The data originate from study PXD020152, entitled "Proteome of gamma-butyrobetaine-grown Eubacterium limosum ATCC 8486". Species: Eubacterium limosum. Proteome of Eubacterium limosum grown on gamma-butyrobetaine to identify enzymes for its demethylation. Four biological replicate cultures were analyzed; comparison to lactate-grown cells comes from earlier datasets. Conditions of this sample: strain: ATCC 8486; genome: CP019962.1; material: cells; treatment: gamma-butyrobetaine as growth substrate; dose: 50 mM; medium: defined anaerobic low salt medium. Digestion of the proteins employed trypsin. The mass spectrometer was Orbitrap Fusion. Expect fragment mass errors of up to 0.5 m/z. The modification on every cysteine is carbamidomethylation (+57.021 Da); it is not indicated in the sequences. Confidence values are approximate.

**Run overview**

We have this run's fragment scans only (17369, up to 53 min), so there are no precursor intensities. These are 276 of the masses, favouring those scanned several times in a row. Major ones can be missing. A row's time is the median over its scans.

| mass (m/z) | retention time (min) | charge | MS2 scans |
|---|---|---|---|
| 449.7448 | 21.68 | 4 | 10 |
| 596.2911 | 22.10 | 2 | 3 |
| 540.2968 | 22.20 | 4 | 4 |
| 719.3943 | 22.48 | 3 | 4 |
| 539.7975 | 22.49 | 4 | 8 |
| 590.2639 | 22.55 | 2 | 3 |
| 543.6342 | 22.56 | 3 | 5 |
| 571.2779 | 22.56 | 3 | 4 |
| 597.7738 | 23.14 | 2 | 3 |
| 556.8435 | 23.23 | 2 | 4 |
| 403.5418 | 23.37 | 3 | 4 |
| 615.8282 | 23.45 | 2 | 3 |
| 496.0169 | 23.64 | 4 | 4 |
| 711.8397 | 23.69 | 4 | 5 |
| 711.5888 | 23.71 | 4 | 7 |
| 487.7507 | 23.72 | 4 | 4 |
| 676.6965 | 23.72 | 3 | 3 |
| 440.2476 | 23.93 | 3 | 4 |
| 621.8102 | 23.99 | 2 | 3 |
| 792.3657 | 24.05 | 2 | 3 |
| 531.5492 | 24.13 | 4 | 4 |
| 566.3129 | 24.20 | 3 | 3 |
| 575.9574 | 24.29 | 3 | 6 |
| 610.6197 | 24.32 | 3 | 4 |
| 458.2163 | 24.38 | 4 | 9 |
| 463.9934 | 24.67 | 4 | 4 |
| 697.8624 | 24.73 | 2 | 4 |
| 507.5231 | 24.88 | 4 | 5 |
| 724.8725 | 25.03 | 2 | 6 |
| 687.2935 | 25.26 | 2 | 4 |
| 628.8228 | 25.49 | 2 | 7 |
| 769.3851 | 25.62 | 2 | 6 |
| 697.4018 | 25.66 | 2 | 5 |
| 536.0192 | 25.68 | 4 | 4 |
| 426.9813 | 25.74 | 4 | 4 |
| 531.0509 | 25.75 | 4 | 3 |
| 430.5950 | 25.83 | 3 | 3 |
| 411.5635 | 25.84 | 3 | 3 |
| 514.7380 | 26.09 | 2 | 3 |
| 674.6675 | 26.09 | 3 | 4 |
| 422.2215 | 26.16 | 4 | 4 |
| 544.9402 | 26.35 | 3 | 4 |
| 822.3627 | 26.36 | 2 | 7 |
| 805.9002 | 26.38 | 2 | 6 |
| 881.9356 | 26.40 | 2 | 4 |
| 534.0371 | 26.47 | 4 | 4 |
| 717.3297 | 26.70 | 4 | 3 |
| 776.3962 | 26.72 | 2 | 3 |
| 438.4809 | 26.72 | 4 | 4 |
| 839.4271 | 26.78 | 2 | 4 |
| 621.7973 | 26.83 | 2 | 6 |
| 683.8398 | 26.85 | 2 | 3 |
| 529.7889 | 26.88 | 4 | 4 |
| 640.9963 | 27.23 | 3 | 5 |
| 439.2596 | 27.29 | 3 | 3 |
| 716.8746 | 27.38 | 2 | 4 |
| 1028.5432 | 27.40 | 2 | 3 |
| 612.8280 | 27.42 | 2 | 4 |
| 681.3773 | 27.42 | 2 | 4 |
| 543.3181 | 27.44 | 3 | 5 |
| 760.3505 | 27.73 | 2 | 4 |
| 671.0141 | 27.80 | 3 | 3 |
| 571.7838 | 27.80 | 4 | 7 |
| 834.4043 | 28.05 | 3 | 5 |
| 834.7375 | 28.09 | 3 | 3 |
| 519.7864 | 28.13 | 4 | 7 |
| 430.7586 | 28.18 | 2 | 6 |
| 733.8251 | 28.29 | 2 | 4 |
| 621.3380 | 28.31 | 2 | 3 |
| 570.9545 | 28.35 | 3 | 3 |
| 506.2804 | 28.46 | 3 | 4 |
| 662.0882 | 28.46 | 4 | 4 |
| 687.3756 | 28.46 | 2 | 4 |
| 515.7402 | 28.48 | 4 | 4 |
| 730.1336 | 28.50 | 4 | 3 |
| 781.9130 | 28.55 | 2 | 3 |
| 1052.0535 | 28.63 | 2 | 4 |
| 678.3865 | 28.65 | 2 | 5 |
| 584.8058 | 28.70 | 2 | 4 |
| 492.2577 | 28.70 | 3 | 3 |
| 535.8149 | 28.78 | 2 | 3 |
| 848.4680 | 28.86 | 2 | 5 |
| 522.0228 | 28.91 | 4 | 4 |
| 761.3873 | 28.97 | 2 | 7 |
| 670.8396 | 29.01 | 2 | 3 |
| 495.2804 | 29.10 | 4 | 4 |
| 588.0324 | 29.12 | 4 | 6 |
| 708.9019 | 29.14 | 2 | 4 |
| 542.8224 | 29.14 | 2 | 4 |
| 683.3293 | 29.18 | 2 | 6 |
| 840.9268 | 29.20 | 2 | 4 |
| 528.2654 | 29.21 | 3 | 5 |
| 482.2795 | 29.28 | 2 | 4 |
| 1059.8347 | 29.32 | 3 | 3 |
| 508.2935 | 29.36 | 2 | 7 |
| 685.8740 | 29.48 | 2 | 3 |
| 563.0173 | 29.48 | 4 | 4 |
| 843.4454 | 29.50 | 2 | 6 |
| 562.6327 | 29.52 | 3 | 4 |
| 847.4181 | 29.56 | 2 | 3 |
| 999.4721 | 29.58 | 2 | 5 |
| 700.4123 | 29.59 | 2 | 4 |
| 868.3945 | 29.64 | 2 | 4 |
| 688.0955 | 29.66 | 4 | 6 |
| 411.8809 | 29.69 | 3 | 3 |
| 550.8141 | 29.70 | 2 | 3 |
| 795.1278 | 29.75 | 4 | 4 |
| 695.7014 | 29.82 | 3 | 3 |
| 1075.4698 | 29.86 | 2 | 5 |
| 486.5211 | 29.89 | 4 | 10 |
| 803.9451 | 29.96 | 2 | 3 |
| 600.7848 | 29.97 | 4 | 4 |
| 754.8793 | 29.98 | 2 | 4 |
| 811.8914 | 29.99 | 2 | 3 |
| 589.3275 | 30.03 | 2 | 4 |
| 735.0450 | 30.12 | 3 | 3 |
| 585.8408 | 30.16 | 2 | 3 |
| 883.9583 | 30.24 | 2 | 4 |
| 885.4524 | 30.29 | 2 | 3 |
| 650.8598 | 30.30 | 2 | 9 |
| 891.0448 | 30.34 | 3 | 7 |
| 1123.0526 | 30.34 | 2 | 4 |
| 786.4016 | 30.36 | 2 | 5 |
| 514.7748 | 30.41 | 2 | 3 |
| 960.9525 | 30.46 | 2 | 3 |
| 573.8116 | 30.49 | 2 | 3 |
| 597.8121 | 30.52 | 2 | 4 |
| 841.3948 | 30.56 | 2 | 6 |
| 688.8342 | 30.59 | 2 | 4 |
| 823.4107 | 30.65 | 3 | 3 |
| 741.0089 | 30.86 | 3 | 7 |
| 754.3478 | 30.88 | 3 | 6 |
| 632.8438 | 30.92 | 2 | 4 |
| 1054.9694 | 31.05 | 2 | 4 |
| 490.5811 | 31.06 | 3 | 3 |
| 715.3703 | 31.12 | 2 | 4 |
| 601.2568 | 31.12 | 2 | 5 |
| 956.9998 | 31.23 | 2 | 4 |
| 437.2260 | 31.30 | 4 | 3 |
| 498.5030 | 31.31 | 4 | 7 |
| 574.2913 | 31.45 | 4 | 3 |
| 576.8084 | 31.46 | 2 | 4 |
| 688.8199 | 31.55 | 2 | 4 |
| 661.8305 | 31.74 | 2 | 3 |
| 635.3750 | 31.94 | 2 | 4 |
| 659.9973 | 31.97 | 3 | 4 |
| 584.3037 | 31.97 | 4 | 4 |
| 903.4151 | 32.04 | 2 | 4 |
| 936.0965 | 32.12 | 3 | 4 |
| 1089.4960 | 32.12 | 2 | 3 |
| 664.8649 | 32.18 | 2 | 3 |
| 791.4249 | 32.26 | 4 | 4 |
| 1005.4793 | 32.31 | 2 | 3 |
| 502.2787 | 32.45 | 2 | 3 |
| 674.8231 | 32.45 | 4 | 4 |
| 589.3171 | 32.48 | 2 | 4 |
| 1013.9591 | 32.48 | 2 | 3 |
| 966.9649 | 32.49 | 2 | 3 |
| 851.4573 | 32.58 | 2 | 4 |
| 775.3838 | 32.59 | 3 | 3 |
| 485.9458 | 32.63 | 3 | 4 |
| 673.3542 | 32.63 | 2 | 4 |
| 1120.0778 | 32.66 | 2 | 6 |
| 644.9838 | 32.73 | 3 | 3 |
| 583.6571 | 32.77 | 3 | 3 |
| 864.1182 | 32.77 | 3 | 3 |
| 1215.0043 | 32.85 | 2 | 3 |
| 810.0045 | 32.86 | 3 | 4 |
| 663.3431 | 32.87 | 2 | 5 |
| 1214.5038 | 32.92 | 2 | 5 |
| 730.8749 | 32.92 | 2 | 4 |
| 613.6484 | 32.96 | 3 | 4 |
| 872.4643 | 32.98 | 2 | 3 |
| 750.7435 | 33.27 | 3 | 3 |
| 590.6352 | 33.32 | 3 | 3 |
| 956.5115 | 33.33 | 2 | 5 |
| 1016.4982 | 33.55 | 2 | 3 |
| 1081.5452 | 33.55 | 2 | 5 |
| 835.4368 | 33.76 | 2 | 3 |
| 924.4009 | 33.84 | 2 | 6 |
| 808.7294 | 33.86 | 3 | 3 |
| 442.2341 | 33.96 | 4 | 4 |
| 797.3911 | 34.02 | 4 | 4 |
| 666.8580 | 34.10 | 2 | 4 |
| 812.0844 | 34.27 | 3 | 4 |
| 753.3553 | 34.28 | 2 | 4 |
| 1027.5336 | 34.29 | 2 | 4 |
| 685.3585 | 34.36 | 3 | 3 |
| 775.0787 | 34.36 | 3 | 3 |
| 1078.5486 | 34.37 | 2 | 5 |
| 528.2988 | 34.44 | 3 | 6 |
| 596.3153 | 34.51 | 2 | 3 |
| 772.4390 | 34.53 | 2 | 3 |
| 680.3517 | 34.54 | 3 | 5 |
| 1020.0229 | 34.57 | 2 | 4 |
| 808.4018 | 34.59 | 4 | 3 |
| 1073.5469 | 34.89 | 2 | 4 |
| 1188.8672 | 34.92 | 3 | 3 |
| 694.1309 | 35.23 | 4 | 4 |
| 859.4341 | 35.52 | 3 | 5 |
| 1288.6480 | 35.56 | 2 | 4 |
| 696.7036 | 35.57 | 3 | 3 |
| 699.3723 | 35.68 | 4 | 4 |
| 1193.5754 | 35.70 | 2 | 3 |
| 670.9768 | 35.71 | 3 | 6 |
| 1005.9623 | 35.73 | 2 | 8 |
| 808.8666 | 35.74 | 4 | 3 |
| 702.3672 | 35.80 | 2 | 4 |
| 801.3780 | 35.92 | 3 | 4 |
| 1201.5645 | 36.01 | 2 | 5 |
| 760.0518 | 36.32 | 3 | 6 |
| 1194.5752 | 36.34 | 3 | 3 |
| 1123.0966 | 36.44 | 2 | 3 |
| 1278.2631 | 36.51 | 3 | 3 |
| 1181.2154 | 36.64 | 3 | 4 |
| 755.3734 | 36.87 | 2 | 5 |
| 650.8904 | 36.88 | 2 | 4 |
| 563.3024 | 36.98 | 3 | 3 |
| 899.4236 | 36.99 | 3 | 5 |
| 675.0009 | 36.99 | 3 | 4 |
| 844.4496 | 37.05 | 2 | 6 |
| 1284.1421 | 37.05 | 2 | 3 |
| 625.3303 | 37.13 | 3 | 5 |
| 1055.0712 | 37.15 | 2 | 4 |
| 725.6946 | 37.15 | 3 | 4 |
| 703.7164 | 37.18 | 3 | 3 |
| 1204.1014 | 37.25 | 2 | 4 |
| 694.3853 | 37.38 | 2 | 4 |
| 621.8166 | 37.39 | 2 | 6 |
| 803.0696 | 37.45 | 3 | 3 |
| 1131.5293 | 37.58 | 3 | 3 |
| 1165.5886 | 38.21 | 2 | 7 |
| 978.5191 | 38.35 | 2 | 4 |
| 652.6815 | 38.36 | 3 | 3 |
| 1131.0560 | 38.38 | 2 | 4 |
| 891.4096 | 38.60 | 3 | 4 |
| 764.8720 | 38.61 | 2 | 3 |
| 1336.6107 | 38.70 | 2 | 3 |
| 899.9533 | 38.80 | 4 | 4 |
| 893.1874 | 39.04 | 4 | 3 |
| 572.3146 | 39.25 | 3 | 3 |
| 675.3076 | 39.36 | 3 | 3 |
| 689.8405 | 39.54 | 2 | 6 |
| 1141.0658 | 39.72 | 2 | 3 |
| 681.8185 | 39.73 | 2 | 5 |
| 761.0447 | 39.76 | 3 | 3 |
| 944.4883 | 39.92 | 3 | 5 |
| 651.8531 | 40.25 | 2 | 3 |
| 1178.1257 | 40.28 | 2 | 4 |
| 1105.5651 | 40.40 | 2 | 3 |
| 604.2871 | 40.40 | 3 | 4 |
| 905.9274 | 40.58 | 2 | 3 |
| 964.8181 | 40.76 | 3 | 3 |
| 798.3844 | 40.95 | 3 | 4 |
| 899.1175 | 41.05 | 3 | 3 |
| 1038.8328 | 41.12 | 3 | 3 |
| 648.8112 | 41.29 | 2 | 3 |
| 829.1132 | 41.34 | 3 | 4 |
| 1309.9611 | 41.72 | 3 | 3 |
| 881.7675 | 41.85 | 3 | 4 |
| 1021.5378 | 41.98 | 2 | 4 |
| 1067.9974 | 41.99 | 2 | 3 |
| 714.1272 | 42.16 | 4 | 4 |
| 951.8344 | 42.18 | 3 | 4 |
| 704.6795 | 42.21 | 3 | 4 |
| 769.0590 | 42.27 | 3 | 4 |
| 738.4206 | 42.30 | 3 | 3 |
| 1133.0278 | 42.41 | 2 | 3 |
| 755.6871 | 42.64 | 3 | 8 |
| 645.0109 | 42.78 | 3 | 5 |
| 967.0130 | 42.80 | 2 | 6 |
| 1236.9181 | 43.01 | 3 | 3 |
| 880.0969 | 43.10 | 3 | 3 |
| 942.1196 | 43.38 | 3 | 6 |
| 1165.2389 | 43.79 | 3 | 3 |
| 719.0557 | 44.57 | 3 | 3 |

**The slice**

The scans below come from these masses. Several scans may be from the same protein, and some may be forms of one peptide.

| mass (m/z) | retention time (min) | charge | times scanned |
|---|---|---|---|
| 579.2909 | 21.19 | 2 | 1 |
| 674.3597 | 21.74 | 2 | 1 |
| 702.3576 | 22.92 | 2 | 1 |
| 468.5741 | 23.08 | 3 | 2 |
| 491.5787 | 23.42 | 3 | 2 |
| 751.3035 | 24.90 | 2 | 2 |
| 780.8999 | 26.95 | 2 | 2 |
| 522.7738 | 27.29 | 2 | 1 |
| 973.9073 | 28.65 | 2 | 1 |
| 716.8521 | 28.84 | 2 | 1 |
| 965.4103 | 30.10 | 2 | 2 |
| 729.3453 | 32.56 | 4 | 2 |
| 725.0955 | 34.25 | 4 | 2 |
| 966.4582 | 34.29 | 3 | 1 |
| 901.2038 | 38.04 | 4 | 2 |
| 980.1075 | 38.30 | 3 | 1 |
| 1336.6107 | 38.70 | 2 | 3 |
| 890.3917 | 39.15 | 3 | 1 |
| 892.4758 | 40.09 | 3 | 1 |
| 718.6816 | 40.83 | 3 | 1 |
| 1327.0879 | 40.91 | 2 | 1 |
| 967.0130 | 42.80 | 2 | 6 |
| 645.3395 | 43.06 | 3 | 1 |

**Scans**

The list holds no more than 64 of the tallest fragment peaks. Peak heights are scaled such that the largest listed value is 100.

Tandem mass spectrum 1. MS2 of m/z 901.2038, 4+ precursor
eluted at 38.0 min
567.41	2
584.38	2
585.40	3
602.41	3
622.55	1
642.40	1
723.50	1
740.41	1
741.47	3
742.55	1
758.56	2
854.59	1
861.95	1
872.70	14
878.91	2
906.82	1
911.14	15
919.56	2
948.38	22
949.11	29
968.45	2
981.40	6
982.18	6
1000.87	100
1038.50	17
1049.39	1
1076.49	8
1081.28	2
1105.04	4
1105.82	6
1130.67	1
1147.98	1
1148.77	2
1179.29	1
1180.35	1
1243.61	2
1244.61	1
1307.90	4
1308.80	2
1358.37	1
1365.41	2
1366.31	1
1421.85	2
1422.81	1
Top hit: ASESNLGVIDPEQVNIMLHGHDPNLAEMIAVASK with an M+2 precursor
Conf.: 90%
Other contenders: -
From: Carbon monoxide dehydrogenase (cooS, A0AAC9W304)
Identified fragments: 948.38 (y26^3), 981.40 (y27^3), 1105.04 (y31^3), 1307.90 (y24^2), 585.40 (b6-NH3), 602.41 (b6), 741.47 (b8-NH3), 1365.41 (y25^2), 584.38 (b6-H2O), 758.56 (b8), 968.45 (b10-H2O), 742.55 (b8-NH3+i)

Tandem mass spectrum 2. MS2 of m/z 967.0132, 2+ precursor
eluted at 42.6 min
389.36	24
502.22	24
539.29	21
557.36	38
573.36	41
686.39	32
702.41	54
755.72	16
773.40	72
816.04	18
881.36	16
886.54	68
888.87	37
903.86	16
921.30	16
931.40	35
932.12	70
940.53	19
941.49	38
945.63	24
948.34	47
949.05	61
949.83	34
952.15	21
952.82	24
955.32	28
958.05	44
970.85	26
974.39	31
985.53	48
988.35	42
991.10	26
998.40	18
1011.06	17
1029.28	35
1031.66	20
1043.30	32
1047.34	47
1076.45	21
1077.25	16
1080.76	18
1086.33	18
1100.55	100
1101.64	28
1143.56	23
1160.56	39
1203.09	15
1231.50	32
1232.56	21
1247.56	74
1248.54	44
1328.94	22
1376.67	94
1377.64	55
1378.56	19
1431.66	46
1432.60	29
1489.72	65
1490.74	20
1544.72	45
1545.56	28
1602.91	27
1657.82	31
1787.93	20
Top hit: SNELLEFDVIAEALIEK
Conf.: 99%
Other contenders: -
From: Carbon monoxide dehydrogenase (cooS, A0AAC9W304)
Identified fragments: 1100.55 (y10), 1376.67 (y12), 1247.56 (y11), 773.40 (y7), 886.54 (y8), 1489.72 (y13), 1377.64 (y12+i), 702.41 (y6), 985.53 (y9), 1047.34 (b9), 948.34 (b8), 1431.66 (b13), 1544.72 (b14), 1248.54 (y11+i), 958.05 (prec-H2O^2), 573.36 (y5), 1160.56 (b10), 557.36 (b5), 931.40 (b8-NH3), 1231.50 (b11), 686.39 (b6), 1657.82 (b15), 1432.60 (b13+i), 1101.64 (y10+i), 1545.56 (b14+i), 1602.91 (y14), 502.22 (y4), 389.36 (y3), 1143.56 (b10-NH3), 539.29 (b5-H2O), 1232.56 (b11+i), 1490.74 (y13+i)

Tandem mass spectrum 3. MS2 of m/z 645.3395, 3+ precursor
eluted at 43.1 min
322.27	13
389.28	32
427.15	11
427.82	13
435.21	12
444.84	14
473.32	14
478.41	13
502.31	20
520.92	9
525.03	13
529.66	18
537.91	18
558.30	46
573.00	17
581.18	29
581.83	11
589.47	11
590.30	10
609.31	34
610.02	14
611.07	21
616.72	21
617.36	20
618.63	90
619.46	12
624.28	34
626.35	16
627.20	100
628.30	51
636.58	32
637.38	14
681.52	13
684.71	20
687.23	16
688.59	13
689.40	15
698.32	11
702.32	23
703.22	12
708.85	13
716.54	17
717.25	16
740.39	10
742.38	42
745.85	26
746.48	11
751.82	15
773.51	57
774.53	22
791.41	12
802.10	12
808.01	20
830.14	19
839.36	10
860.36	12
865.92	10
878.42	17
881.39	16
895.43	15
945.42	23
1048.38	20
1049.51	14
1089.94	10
Relative to scan 2, this peptide measures about 0.98 Da heavier. Shared peaks include that scan's y3, y4 and y6.
Top hit: SN[Deamidated]ELLEFDVIAEALIEK
Conf.: 95%
Other contenders: -
From: Carbon monoxide dehydrogenase (cooS, A0AAC9W304)
Identified fragments: 773.51 (y7 or b14^2), 558.30 (b5), 624.28 (y11^2), 389.28 (y3), 702.32 (y6), 616.72 (b11^2), 1048.38 (b9), 502.31 (y4), 830.14 (b15^2), 687.23 (b6), 1049.51 (b9+i), 525.03 (b9^2), 681.52 (b12^2), 802.10 (y14^2), 703.22 (y6+i), 427.15 (b4-H2O)

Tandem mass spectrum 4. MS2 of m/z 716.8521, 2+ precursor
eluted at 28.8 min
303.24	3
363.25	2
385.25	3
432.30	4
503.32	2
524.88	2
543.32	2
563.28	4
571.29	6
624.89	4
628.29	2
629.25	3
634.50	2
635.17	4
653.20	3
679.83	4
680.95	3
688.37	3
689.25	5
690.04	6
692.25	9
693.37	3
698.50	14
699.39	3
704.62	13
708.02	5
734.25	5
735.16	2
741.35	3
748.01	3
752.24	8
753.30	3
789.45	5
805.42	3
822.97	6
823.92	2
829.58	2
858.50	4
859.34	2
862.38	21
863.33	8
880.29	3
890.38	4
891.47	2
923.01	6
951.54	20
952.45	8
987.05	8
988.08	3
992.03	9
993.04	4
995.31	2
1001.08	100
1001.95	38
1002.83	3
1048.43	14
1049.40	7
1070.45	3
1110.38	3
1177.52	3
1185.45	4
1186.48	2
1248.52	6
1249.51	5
Top hit: IAAEWGIEEADTK
Conf.: 99%
Other contenders: -
From: Carbon monoxide dehydrogenase (cooS, A0AAC9W304)
Identified fragments: 862.38 (y8), 1048.43 (y9), 692.25 (y6), 863.33 (y8+i), 1049.40 (y9+i), 571.29 (b5), 1248.52 (y11), 1249.51 (y11+i), 1185.45 (b11), 563.28 (y5), 741.35 (b7), 693.37 (y6+i), 385.25 (b4), 805.42 (y7), 1177.52 (y10), 1070.45 (b10), 543.32 (a5), 363.25 (y3), 1186.48 (b11+i), 628.29 (b6)

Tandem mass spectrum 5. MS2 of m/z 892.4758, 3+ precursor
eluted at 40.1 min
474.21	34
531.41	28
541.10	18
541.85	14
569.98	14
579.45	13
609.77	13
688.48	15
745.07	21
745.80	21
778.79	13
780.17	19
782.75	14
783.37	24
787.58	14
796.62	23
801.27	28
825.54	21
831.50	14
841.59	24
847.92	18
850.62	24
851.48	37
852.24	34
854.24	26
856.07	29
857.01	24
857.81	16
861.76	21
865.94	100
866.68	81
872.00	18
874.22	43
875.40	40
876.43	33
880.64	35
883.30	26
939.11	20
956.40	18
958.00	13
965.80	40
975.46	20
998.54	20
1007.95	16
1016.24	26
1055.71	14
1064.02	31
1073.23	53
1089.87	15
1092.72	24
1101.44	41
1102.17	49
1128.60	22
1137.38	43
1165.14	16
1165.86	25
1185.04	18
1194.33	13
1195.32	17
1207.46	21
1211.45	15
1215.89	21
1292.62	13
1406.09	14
Top hit: VDVPELKAETIVGYSVETTIGALDR
Conf.: 90%
Other contenders: -
From: Carbon monoxide dehydrogenase (cooS, A0AAC9W304)
Identified fragments: 1073.23 (b20^2), 1137.38 (b22^2), 1101.44 (b21^2), 965.80 (b18^2), 474.21 (y4), 1064.02 (b20-H2O^2), 801.27 (b15^2), 531.41 (y5), 1092.72 (b21-H2O^2), 975.46 (y9), 847.92 (y16^2), 541.85 (b10^2)

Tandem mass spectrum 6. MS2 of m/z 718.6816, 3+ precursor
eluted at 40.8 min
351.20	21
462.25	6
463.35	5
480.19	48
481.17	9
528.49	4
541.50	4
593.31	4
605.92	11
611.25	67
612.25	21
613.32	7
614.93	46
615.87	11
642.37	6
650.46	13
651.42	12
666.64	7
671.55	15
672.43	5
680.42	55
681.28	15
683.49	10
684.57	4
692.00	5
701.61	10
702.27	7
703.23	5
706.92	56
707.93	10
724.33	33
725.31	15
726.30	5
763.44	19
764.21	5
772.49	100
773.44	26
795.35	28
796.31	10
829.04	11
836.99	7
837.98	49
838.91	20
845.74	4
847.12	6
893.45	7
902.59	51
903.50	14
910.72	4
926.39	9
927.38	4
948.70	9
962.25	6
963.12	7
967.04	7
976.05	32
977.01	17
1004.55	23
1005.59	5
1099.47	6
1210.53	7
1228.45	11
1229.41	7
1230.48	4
Top hit: ETYALAHELAEMALMEFGK
Conf.: 99%
Other contenders: -
From: Carbon monoxide dehydrogenase (cooS, A0AAC9W304)
Identified fragments: 772.49 (b14^2), 611.25 (y5), 706.92 (b13-H2O^2), 680.42 (b12^2), 902.59 (b16^2), 837.98 (b15^2), 480.19 (y4), 614.93 (b11^2), 724.33 (y6), 976.05 (b17^2), 795.35 (y7), 1004.55 (b18^2), 351.20 (y3), 612.25 (y5+i), 763.44 (b14-H2O^2), 725.31 (y6+i), 671.55 (b12-H2O^2), 605.92 (b11-H2O^2), 1228.45 (b11), 829.04 (b15-H2O^2), 796.31 (y7+i), 481.17 (y4+i), 926.39 (y8), 967.04 (b17-H2O^2), 893.45 (b16-H2O^2), 1210.53 (b11-H2O), 1229.41 (b11+i), 1099.47 (b10), 462.25 (y4-H2O), 927.38 (y8+i), 593.31 (y5-H2O), 528.49 (y9^2)

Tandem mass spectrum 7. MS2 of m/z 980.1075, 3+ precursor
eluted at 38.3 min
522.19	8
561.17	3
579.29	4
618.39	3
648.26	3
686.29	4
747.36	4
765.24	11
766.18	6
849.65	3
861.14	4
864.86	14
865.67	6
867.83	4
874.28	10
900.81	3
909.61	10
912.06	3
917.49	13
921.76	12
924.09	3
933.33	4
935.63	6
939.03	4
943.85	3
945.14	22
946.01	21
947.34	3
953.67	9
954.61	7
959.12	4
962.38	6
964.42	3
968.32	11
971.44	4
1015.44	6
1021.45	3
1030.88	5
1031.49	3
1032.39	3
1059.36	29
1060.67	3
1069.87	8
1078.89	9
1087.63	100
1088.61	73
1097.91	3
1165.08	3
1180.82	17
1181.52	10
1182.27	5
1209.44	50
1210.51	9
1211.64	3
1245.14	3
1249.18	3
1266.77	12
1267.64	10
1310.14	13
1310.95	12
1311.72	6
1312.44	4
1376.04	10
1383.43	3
Top hit: TSMSDGWGGSMIGTEFSDIMYGVPKER
Conf.: 90%
Other contenders: -
From: Carbon monoxide dehydrogenase (cooS, A0AAC9W304)
Identified fragments: 1087.63 (y20^2), 1209.44 (y22^2), 1059.36 (y19^2), 1180.82 (y21^2), 864.86 (y15^2), 1310.14 (y24^2), 917.49 (y25^3), 1266.77 (y23^2), 921.76 (y16^2), 765.24 (b7), 1376.04 (y25^2), 522.19 (b5), 766.18 (b7+i), 579.29 (b6), 747.36 (b7-H2O), 924.09 (b18^2), 561.17 (b6-H2O)

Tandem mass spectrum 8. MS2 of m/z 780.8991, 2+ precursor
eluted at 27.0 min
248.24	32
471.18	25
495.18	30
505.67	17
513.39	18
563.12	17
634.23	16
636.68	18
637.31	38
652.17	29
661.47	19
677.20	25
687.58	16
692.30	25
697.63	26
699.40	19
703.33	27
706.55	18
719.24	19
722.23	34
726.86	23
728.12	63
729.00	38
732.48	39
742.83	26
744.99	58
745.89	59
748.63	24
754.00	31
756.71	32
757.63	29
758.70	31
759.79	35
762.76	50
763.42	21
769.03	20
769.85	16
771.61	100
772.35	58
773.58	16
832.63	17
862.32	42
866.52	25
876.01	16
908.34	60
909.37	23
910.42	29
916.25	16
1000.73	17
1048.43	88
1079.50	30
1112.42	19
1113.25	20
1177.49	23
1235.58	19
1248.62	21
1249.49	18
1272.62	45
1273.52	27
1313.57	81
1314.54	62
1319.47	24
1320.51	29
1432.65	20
Against scan 4, this peptide measures about 128.09 Da heavier. The peaks in common include that scan's y5, y6, y8, y9, y10 and y11. Shifted by that mass: scan 4's b4 to 513.39 (b5 here), b5 to 699.40 (b6 here), b11 to 1313.57 (b12 here).
Top hit: KIAAEWGIEEADTK
Conf.: 99%
Other contenders: -
From: Carbon monoxide dehydrogenase (cooS, A0AAC9W304)
Identified fragments: 771.61 (prec-H2O^2), 1048.43 (y9), 1313.57 (b12), 1314.54 (b12+i), 862.32 (y8), 248.24 (y2), 495.18 (b5-H2O), 692.30 (y6), 1319.47 (y12), 1177.49 (y10), 1248.62 (y11), 1432.65 (y13), 699.40 (b6), 1249.49 (y11+i), 513.39 (b5), 563.12 (y5)

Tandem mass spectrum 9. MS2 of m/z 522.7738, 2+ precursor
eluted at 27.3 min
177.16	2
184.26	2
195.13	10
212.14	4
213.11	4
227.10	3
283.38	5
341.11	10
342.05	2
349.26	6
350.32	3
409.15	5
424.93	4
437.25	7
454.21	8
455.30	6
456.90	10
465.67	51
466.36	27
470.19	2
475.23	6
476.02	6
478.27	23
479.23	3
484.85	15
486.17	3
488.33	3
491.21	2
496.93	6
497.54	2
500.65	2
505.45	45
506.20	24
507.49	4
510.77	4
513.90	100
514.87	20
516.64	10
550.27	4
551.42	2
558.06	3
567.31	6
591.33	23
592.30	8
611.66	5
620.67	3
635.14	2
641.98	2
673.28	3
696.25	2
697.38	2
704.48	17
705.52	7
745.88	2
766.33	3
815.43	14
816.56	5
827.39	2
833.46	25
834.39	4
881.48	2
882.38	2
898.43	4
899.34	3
Top hit: NPELIEMAK
Conf.: 99%
Other contenders: -
From: Carbon monoxide dehydrogenase (cooS, A0AAC9W304)
Identified fragments: 513.90 (prec-H2O^2), 465.67 (y8^2), 833.46 (y7), 478.27 (y4), 591.33 (y5), 704.48 (y6), 815.43 (y7-H2O), 341.11 (b3), 456.90 (y8-H2O^2), 195.13 (b2-NH3), 454.21 (b4), 592.30 (y5+i), 437.25 (b4-NH3), 705.52 (y6+i), 567.31 (b5), 349.26 (y3), 816.56 (y7-H2O+i), 212.14 (b2), 898.43 (b8), 550.27 (b5-NH3), 834.39 (y7+i), 899.34 (b8+i), 479.23 (y4+i), 827.39 (b7), 881.48 (b8-NH3)

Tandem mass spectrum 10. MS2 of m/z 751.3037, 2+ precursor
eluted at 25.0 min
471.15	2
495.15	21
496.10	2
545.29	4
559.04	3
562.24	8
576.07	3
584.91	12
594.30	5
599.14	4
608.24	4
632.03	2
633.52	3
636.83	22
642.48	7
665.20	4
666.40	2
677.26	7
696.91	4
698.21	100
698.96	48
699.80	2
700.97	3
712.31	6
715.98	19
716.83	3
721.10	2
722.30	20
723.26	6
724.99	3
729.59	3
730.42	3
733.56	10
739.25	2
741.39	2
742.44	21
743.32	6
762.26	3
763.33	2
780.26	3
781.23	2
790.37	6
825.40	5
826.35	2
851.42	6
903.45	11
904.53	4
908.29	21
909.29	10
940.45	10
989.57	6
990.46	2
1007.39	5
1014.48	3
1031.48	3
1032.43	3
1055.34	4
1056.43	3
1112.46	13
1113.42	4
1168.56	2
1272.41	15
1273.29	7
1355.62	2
Top hit: TQCGFGEGGICCR
Conf.: 99%
Other contenders: -
From: Carbon monoxide dehydrogenase (cooS, A0AAC9W304)
Identified fragments: 636.83 (y11^2), 908.29 (y8), 742.44 (prec-H2O^2), 495.15 (y3), 722.30 (y6), 1272.41 (y11), 1112.46 (y10), 909.29 (y8+i), 1273.29 (y11+i), 723.26 (y6+i), 851.42 (y7), 594.30 (b5), 1007.39 (b10), 1113.42 (y10+i), 665.20 (y5), 1055.34 (y9), 608.24 (y4), 780.26 (b7), 762.26 (b7-H2O), 1056.43 (y9+i), 496.10 (y3+i)

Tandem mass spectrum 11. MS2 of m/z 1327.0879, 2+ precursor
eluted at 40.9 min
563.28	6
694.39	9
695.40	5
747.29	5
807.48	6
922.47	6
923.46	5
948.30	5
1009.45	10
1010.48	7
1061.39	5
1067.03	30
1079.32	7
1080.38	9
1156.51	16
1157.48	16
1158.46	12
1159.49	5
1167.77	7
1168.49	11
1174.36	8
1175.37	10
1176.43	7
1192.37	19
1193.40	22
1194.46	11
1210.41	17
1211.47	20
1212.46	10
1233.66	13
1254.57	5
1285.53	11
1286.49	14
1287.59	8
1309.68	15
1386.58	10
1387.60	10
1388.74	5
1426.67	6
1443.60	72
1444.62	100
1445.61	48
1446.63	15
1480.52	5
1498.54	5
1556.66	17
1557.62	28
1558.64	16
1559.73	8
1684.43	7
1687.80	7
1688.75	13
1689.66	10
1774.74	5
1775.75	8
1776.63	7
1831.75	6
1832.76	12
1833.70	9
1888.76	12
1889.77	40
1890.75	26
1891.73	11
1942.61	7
Top hit: TSMSDGWGGSMIGTEFSDIMYGVPK
Conf.: 99%
Other contenders: -
From: Carbon monoxide dehydrogenase (cooS, A0AAC9W304)
Identified fragments: 1443.60 (y13), 1192.37 (b12-H2O), 1556.66 (y14), 1210.41 (b12), 1156.51 (y10), 1888.76 (y18), 1285.53 (y11), 1009.45 (y9), 1387.60 (y12+i), 1386.58 (y12), 694.39 (y6), 1079.32 (b11-H2O), 1687.80 (y15), 1010.48 (y9+i), 1426.67 (y13-NH3), 807.48 (y7), 563.28 (y5), 922.47 (y8), 1831.75 (y17), 695.40 (y6+i), 1774.74 (y16), 747.29 (b7-H2O), 1480.52 (b15-NH3), 948.30 (b10-H2O)

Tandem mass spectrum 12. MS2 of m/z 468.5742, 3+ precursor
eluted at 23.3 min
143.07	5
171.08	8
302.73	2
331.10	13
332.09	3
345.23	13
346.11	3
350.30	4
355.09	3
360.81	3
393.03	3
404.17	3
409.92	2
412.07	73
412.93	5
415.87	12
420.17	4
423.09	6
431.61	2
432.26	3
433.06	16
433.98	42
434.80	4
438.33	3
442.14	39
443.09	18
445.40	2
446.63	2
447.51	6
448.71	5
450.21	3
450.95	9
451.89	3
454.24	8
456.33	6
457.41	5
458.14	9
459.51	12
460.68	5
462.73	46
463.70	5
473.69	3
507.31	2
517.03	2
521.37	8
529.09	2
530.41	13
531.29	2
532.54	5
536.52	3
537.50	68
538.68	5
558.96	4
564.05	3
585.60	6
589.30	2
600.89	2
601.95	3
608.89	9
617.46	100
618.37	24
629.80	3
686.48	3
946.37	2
Top hit: GICGADRDTIVAR
Conf.: 99%
Other contenders: -
From: Carbon monoxide dehydrogenase (cooS, A0AAC9W304)
Identified fragments: 617.46 (y11^2), 412.07 (y11^3), 537.50 (y10^2), 462.73 (prec-H2O^3), 530.41 (b10^2), 331.10 (b3), 345.23 (y3), 415.87 (y7^2), 458.14 (y4), 171.08 (b2), 143.07 (a2), 946.37 (b9)

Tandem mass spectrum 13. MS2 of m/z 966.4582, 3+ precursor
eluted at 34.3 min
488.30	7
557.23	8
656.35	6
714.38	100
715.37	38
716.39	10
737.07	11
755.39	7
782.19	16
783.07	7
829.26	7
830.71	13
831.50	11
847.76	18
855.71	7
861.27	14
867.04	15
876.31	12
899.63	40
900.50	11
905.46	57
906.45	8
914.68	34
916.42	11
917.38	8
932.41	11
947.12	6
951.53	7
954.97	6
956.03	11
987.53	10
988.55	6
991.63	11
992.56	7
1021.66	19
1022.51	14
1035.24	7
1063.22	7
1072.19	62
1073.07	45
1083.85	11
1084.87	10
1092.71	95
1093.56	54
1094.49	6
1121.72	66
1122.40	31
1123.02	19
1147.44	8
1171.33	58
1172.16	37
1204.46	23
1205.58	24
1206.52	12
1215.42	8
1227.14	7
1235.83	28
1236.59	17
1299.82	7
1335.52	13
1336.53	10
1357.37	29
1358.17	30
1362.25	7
Top hit: AIDQEVVTLMHSTHMGCASDPESILR
Conf.: 99%
Other contenders: -
From: Carbon monoxide dehydrogenase (cooS, A0AAC9W304)
Identified fragments: 714.38 (y6), 1092.71 (b20^2), 1121.72 (y20^2), 1072.19 (y19^2), 1171.33 (y21^2), 905.46 (y24^3), 899.63 (y16^2), 715.37 (y6+i), 1357.37 (y24^2), 1235.83 (y22^2), 1205.58 (b22^2), 1204.46 (y11), 1021.66 (y18^2), 847.76 (b15^2), 782.19 (b14^2), 867.04 (b16-H2O^2 or y23^3), 1335.52 (y12), 830.71 (y15^2), 876.31 (b16^2), 956.03 (b17^2 or y17-H2O^2), 916.42 (y8), 737.07 (y13^2), 991.63 (b18^2), 1336.53 (y12+i), 987.53 (y9), 917.38 (y8+i), 1147.44 (y10), 557.23 (b5), 1035.24 (b19^2), 1299.82 (y23^2), 488.30 (y4), 1063.22 (y19-H2O^2), 951.53 (b9-H2O), 829.26 (y7), 755.39 (b7), 1362.25 (b25^2), 656.35 (b6), 947.12 (b17-H2O^2), 988.55 (y9+i)

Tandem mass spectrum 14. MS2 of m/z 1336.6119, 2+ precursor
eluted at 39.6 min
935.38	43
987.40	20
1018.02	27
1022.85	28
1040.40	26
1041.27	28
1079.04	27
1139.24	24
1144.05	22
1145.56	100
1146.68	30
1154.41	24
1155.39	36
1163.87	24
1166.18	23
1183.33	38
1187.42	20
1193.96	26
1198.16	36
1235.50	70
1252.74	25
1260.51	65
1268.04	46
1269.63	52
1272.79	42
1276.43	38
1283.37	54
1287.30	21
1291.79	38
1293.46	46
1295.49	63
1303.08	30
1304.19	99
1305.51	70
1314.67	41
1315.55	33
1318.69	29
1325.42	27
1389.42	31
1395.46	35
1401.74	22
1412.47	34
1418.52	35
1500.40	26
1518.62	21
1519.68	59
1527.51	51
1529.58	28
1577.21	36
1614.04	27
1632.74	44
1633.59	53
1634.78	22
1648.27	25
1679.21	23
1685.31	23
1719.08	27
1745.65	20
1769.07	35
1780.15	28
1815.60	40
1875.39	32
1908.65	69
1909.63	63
Top hit: IAGDMYIEFNEEDPLSCAEEVIK
Conf.: 90%
Other contenders: -
From: Carbon monoxide dehydrogenase (cooS, A0AAC9W304)
Identified fragments: 1145.56 (y10), 1908.65 (y16), 1260.51 (y11), 1909.63 (y16+i), 1283.37 (b11), 1633.59 (y14+i), 1527.51 (b13), 1632.74 (y14), 935.38 (y8), 1412.47 (b12), 1389.42 (y12), 1146.68 (y10+i), 1040.40 (b9), 1154.41 (b10), 1518.62 (y13)

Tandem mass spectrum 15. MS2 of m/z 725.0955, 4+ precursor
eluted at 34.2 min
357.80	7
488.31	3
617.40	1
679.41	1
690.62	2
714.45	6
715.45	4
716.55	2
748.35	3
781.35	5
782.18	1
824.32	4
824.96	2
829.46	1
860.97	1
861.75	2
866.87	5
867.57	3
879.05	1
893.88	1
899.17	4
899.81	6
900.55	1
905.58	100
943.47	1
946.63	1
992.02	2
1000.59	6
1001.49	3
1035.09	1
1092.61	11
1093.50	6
Same neutral mass as scan 13, in a different charge state and at about the same time. Recurring here: scan 13's b20^2, y4, y6 and y24^3.
Top hit: AIDQEVVTLMHSTHMGCASDPESILR
Conf.: 90%
Other contenders: -
From: Carbon monoxide dehydrogenase (cooS, A0AAC9W304)
Identified fragments: 905.58 (y24^3), 1092.61 (b20^2), 357.80 (y6^2), 714.45 (y6), 781.35 (y21^3), 824.32 (y22^3), 715.45 (y6+i), 748.35 (y20^3), 488.31 (y4)

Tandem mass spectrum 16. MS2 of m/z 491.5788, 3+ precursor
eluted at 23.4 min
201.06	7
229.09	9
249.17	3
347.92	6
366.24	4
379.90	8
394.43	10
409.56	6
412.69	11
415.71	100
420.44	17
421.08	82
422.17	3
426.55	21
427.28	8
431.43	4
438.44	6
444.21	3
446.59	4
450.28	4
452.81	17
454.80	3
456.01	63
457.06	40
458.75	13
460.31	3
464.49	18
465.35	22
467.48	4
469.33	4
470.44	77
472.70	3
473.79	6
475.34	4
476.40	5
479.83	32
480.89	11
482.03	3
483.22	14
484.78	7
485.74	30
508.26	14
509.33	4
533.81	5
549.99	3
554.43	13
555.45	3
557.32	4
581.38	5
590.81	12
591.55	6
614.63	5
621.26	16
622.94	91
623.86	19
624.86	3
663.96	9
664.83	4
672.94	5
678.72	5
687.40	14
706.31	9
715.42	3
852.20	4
Top hit: VEHDYAHITLM[Oxidation]K
Conf.: 99%
Other contenders: -
From: Carbon monoxide dehydrogenase (cooS, A0AAC9W304)
Identified fragments: 415.71 (y10^3 or y7^2), 622.94 (y10^2), 485.74 (prec-H2O^3), 426.55 (b7^2), 621.26 (y5), 508.26 (y4), 483.22 (b8^2), 687.40 (y11^2), 554.43 (y9^2), 458.75 (y11^3), 663.96 (b11^2), 229.09 (b2), 201.06 (a2), 533.81 (b9^2), 852.20 (b7), 366.24 (b3), 509.33 (y4+i), 715.42 (b6)

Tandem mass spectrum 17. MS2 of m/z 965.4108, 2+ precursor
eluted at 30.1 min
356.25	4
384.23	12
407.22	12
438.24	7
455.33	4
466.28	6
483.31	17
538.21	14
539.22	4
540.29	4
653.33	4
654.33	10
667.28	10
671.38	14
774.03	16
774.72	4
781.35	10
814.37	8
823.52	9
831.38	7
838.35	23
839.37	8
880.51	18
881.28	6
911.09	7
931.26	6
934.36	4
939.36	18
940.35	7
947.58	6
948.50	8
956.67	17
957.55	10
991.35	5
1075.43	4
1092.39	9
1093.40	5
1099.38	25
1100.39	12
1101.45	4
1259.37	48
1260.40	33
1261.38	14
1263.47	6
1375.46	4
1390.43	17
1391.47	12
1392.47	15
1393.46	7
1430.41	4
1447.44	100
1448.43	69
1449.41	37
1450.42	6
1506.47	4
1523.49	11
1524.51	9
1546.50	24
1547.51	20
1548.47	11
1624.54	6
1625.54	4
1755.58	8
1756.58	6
Top hit: GINVVGMCCTGNEMTMR
Conf.: 99%
Other contenders: -
From: Carbon monoxide dehydrogenase (cooS, A0AAC9W304)
Identified fragments: 1447.44 (y12), 1448.43 (y12+i), 1259.37 (y10), 1260.40 (y10+i), 1099.38 (y9), 1546.50 (y13), 838.35 (y7), 1547.51 (y13+i), 939.36 (y8), 880.51 (y15^2), 956.67 (prec-H2O^2), 1390.43 (y11), 483.31 (b5), 774.03 (y13^2), 1392.47 (b13), 671.38 (b7), 538.21 (y4), 384.23 (b4), 1391.47 (y11+i), 407.22 (y3), 1100.39 (y9+i), 1523.49 (b14), 781.35 (y6), 654.33 (b7-NH3), 667.28 (y5), 1524.51 (b14+i), 823.52 (y14^2), 1092.39 (b10), 814.37 (b8-NH3 or y14-H2O^2), 1755.58 (b16), 839.37 (y7+i), 831.38 (b8), 940.35 (y8+i), 1393.46 (b13+i), 466.28 (b5-NH3), 1756.58 (b16+i), 1263.47 (b12), 1624.54 (b15), 991.35 (b9), 1093.40 (b10+i), 1506.47 (b14-NH3), 455.33 (a5), 653.33 (b7-H2O), 356.25 (a4), 1430.41 (y12-NH3), 1625.54 (b15+i), 1375.46 (b13-NH3), 1075.43 (b10-NH3), 540.29 (b6), 539.22 (y4+i)

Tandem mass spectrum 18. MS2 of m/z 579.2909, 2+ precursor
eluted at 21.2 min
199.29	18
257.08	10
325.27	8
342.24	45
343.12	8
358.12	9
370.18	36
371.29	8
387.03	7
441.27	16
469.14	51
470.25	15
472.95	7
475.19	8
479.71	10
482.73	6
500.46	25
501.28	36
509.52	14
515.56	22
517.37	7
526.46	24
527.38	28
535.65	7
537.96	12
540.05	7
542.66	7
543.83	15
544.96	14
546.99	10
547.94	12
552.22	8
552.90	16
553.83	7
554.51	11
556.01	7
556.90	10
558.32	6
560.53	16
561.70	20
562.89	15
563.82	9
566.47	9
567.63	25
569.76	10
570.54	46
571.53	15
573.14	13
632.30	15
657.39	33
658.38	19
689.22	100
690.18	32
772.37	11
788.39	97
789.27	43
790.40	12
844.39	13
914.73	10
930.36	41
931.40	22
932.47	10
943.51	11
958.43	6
Top hit: GAAGIVGCNNPK
Conf.: 99%
Other contenders: -
From: Carbon monoxide dehydrogenase (cooS, A0AAC9W304)
Identified fragments: 689.22 (y6), 788.39 (y7), 469.14 (b6), 570.54 (prec-H2O^2), 342.24 (a5), 789.27 (y7+i), 370.18 (b5), 690.18 (y6+i), 526.46 (b7), 632.30 (y5), 470.25 (b6+i), 257.08 (b4), 479.71 (y9^2), 358.12 (y3), 371.29 (b5+i), 958.43 (y9)

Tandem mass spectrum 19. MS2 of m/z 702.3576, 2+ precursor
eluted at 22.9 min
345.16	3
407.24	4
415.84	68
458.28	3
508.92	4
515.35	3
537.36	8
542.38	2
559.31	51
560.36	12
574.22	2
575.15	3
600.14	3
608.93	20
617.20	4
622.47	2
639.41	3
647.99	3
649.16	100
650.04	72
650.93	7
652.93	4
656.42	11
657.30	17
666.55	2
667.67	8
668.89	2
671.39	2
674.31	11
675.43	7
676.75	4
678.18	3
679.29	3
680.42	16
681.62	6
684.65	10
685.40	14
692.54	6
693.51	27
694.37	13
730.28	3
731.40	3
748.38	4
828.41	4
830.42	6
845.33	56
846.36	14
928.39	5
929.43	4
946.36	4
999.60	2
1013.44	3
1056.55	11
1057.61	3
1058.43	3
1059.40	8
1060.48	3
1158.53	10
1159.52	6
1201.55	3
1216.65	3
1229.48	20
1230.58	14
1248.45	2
Same neutral mass as scan 12, at another charge and at about the same time. Shared peaks include that scan's b9, y3, y4, y7^2 and y10^2.
Top hit: GICGADRDTIVAR
Conf.: 99%
Other contenders: -
From: Carbon monoxide dehydrogenase (cooS, A0AAC9W304)
Identified fragments: 415.84 (y7^2), 845.33 (b8), 559.31 (y5), 693.51 (prec-H2O^2), 1229.48 (b12), 657.30 (y6-NH3), 846.36 (b8+i), 1230.58 (b12+i), 560.36 (y5+i), 674.31 (y6), 656.42 (y6-H2O), 1056.55 (y10-NH3), 1158.53 (b11), 537.36 (y10^2), 1059.40 (b10), 830.42 (y7), 1159.52 (b11+i), 946.36 (b9), 508.92 (y9^2), 458.28 (y4), 345.16 (y3), 730.28 (b7), 1060.48 (b10+i), 1057.61 (y10-NH3+i), 1201.55 (a12), 574.22 (b6)

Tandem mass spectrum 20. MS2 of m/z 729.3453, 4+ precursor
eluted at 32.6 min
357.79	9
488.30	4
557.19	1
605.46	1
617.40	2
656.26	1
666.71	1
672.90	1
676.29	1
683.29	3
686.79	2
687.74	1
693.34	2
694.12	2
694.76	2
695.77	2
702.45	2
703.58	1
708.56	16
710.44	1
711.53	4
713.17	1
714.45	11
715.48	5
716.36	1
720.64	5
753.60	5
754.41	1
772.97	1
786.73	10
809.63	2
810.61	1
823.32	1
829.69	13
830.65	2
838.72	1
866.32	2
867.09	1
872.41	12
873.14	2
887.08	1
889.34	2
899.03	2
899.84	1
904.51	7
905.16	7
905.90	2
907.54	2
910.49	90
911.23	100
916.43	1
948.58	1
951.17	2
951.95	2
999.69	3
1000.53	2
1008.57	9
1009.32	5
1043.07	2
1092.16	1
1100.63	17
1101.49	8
Top hit: AIDQEVVTLMHSTHM[Oxidation]GCASDPESILR with an M+1 precursor
Conf.: 80%
Other contenders: AIDQEVVTLM[Oxidation]HSTHMGCASDPESILR with an M+1 precursor [15%]
From: Carbon monoxide dehydrogenase (cooS, A0AAC9W304)
Identified fragments for the first candidate: 910.49 (y24^3), 1100.63 (b10 or b20^2), 872.41 (y23^3), 714.45 (y6), 786.73 (y21^3 or y14-H2O^2), 357.79 (y6^2), 715.48 (y6+i), 488.30 (y4), 999.69 (b18^2), 617.40 (y5), 1043.07 (b19^2)

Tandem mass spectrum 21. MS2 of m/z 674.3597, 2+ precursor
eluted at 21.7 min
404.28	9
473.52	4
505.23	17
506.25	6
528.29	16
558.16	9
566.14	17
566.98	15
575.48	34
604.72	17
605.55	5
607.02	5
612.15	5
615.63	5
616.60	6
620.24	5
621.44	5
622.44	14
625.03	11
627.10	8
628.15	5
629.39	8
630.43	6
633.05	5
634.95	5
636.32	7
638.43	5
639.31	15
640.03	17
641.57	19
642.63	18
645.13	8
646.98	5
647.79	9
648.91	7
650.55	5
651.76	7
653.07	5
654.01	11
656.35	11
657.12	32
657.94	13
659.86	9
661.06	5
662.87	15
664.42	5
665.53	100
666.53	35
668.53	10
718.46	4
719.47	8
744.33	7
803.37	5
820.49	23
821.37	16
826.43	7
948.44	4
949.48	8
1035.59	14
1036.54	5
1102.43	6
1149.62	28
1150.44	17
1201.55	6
Top hit: VVNSQTDVTGTVK
Conf.: 99%
Other contenders: -
From: Carbon monoxide dehydrogenase (cooS, A0AAC9W304)
Identified fragments: 665.53 (prec-H2O^2), 575.48 (y11^2), 1149.62 (y11), 820.49 (y8), 1150.44 (y11+i), 505.23 (y5), 528.29 (b5), 1035.59 (y10), 625.03 (y12^2), 404.28 (y4), 719.47 (y7), 629.39 (b6), 826.43 (b8-NH3), 744.33 (b7), 1102.43 (b11), 506.25 (y5+i), 1201.55 (b12), 803.37 (y8-NH3), 1036.54 (y10+i), 948.44 (y9)

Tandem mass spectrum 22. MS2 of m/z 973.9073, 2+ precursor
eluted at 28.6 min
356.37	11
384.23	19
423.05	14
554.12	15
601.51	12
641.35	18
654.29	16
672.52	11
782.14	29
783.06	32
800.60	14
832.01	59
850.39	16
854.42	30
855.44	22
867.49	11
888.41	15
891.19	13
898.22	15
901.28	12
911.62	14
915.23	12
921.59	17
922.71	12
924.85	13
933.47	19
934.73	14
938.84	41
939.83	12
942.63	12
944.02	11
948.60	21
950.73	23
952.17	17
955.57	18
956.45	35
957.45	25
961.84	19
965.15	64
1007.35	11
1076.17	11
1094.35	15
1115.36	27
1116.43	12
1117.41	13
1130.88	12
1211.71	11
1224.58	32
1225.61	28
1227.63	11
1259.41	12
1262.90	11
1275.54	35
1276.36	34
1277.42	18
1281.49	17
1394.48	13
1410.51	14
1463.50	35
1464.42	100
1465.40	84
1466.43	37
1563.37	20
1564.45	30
Top hit: GINVVGMCCTGNEMTM[Oxidation]R with an M+1 precursor
Conf.: 60%
Other contenders: GINVVGMCCTGNEM[Oxidation]TMR with an M+1 precursor [30%]; GINVVGMCCTGN[Deamidated]EMTM[Oxidation]R [5%]
From: Carbon monoxide dehydrogenase (cooS, A0AAC9W304)
Identified fragments for the first candidate: 1275.54 (y10), 1463.50 (y12), 1276.36 (y10+i), 854.42 (y7), 782.14 (y13^2), 1115.36 (y9), 384.23 (b4), 955.57 (y8), 654.29 (b7-NH3), 554.12 (y4), 888.41 (y15^2), 423.05 (y3), 1116.43 (y9+i), 356.37 (a4)

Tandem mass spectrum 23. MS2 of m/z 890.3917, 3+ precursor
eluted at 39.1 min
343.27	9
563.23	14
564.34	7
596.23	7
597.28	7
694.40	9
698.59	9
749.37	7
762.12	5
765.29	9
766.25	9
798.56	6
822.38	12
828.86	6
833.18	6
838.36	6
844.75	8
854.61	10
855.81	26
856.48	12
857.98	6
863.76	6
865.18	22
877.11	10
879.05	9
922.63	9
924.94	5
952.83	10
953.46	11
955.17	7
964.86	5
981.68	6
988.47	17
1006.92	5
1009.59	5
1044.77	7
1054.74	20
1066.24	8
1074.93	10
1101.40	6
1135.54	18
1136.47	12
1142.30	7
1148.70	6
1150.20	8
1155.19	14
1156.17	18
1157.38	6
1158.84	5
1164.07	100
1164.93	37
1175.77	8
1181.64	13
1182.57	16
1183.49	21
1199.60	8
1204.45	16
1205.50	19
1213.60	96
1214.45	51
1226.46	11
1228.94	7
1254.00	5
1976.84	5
Compared with scan 11, the neutral mass is about 15.99 Da heavier. Recurring here: that scan's y5, y6 and y9. Moved by the same mass: scan 11's b12 to 1226.46.
Top hit: TSMSDGWGGSM[Oxidation]IGTEFSDIMYGVPK
Conf.: 85%
Other contenders: -
From: Carbon monoxide dehydrogenase (cooS, A0AAC9W304)
Identified fragments: 1164.07 (b22^2), 1213.60 (b23^2), 865.18 (b17-H2O^2), 1135.54 (b21^2), 988.47 (b19^2), 1204.45 (b23-H2O^2), 1155.19 (b22-H2O^2), 563.23 (y5), 822.38 (b8), 1226.46 (b12), 1074.93 (y20^2), 952.83 (y18^2), 922.63 (y8 or b18-H2O^2), 765.29 (b7), 694.40 (y6), 879.05 (b9), 343.27 (y3), 1175.77 (y22^2), 564.34 (y5+i), 1009.59 (y9)

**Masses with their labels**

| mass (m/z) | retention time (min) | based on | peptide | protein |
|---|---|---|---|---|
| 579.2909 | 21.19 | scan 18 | GAAGIVGCNNPK | cooS |
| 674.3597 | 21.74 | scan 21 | VVNSQTDVTGTVK | cooS |
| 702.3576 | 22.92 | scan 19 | GICGADRDTIVAR | cooS |
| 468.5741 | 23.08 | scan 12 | GICGADRDTIVAR | cooS |
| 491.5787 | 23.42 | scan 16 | VEHDYAHITLM[Oxidation]K | cooS |
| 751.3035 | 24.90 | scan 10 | TQCGFGEGGICCR | cooS |
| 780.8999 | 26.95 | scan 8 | KIAAEWGIEEADTK | cooS |
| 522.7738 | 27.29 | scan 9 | NPELIEMAK | cooS |
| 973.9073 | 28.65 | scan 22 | GINVVGMCCTGNEMTM[Oxidation]R with an M+1 precursor (modification uncertain) | cooS |
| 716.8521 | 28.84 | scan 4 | IAAEWGIEEADTK | cooS |
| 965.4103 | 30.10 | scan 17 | GINVVGMCCTGNEMTMR | cooS |
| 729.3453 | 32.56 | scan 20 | AIDQEVVTLMHSTHM[Oxidation]GCASDPESILR with an M+1 precursor (site uncertain) | cooS |
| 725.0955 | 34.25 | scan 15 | AIDQEVVTLMHSTHMGCASDPESILR | cooS |
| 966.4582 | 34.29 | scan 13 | AIDQEVVTLMHSTHMGCASDPESILR | cooS |
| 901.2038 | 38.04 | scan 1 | ASESNLGVIDPEQVNIMLHGHDPNLAEMIAVASK with an M+2 precursor | cooS |
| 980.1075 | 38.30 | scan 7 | TSMSDGWGGSMIGTEFSDIMYGVPKER | cooS |
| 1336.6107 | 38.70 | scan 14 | IAGDMYIEFNEEDPLSCAEEVIK | cooS |
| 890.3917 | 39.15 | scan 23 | TSMSDGWGGSM[Oxidation]IGTEFSDIMYGVPK | cooS |
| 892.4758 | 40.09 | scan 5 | VDVPELKAETIVGYSVETTIGALDR | cooS |
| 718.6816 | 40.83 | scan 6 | ETYALAHELAEMALMEFGK | cooS |
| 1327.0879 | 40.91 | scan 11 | TSMSDGWGGSMIGTEFSDIMYGVPK | cooS |
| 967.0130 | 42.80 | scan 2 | SNELLEFDVIAEALIEK | cooS |
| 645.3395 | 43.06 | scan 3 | SN[Deamidated]ELLEFDVIAEALIEK | cooS |

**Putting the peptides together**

- Scans 1, 2, 3, 4, 5, 6, 7, 8, 9, 10, 11, 12, 13, 14, 15, 16, 17, 18, 19, 20, 21, 22 and 23: 17 peptides of Carbon monoxide dehydrogenase (cooS, A0AAC9W304). These scans cover residues 2-18, 36-48, 68-80, 123-155, 183-208, 213-282, 288-304, 359-381, 395-432 and 445-468 of its 631 residues.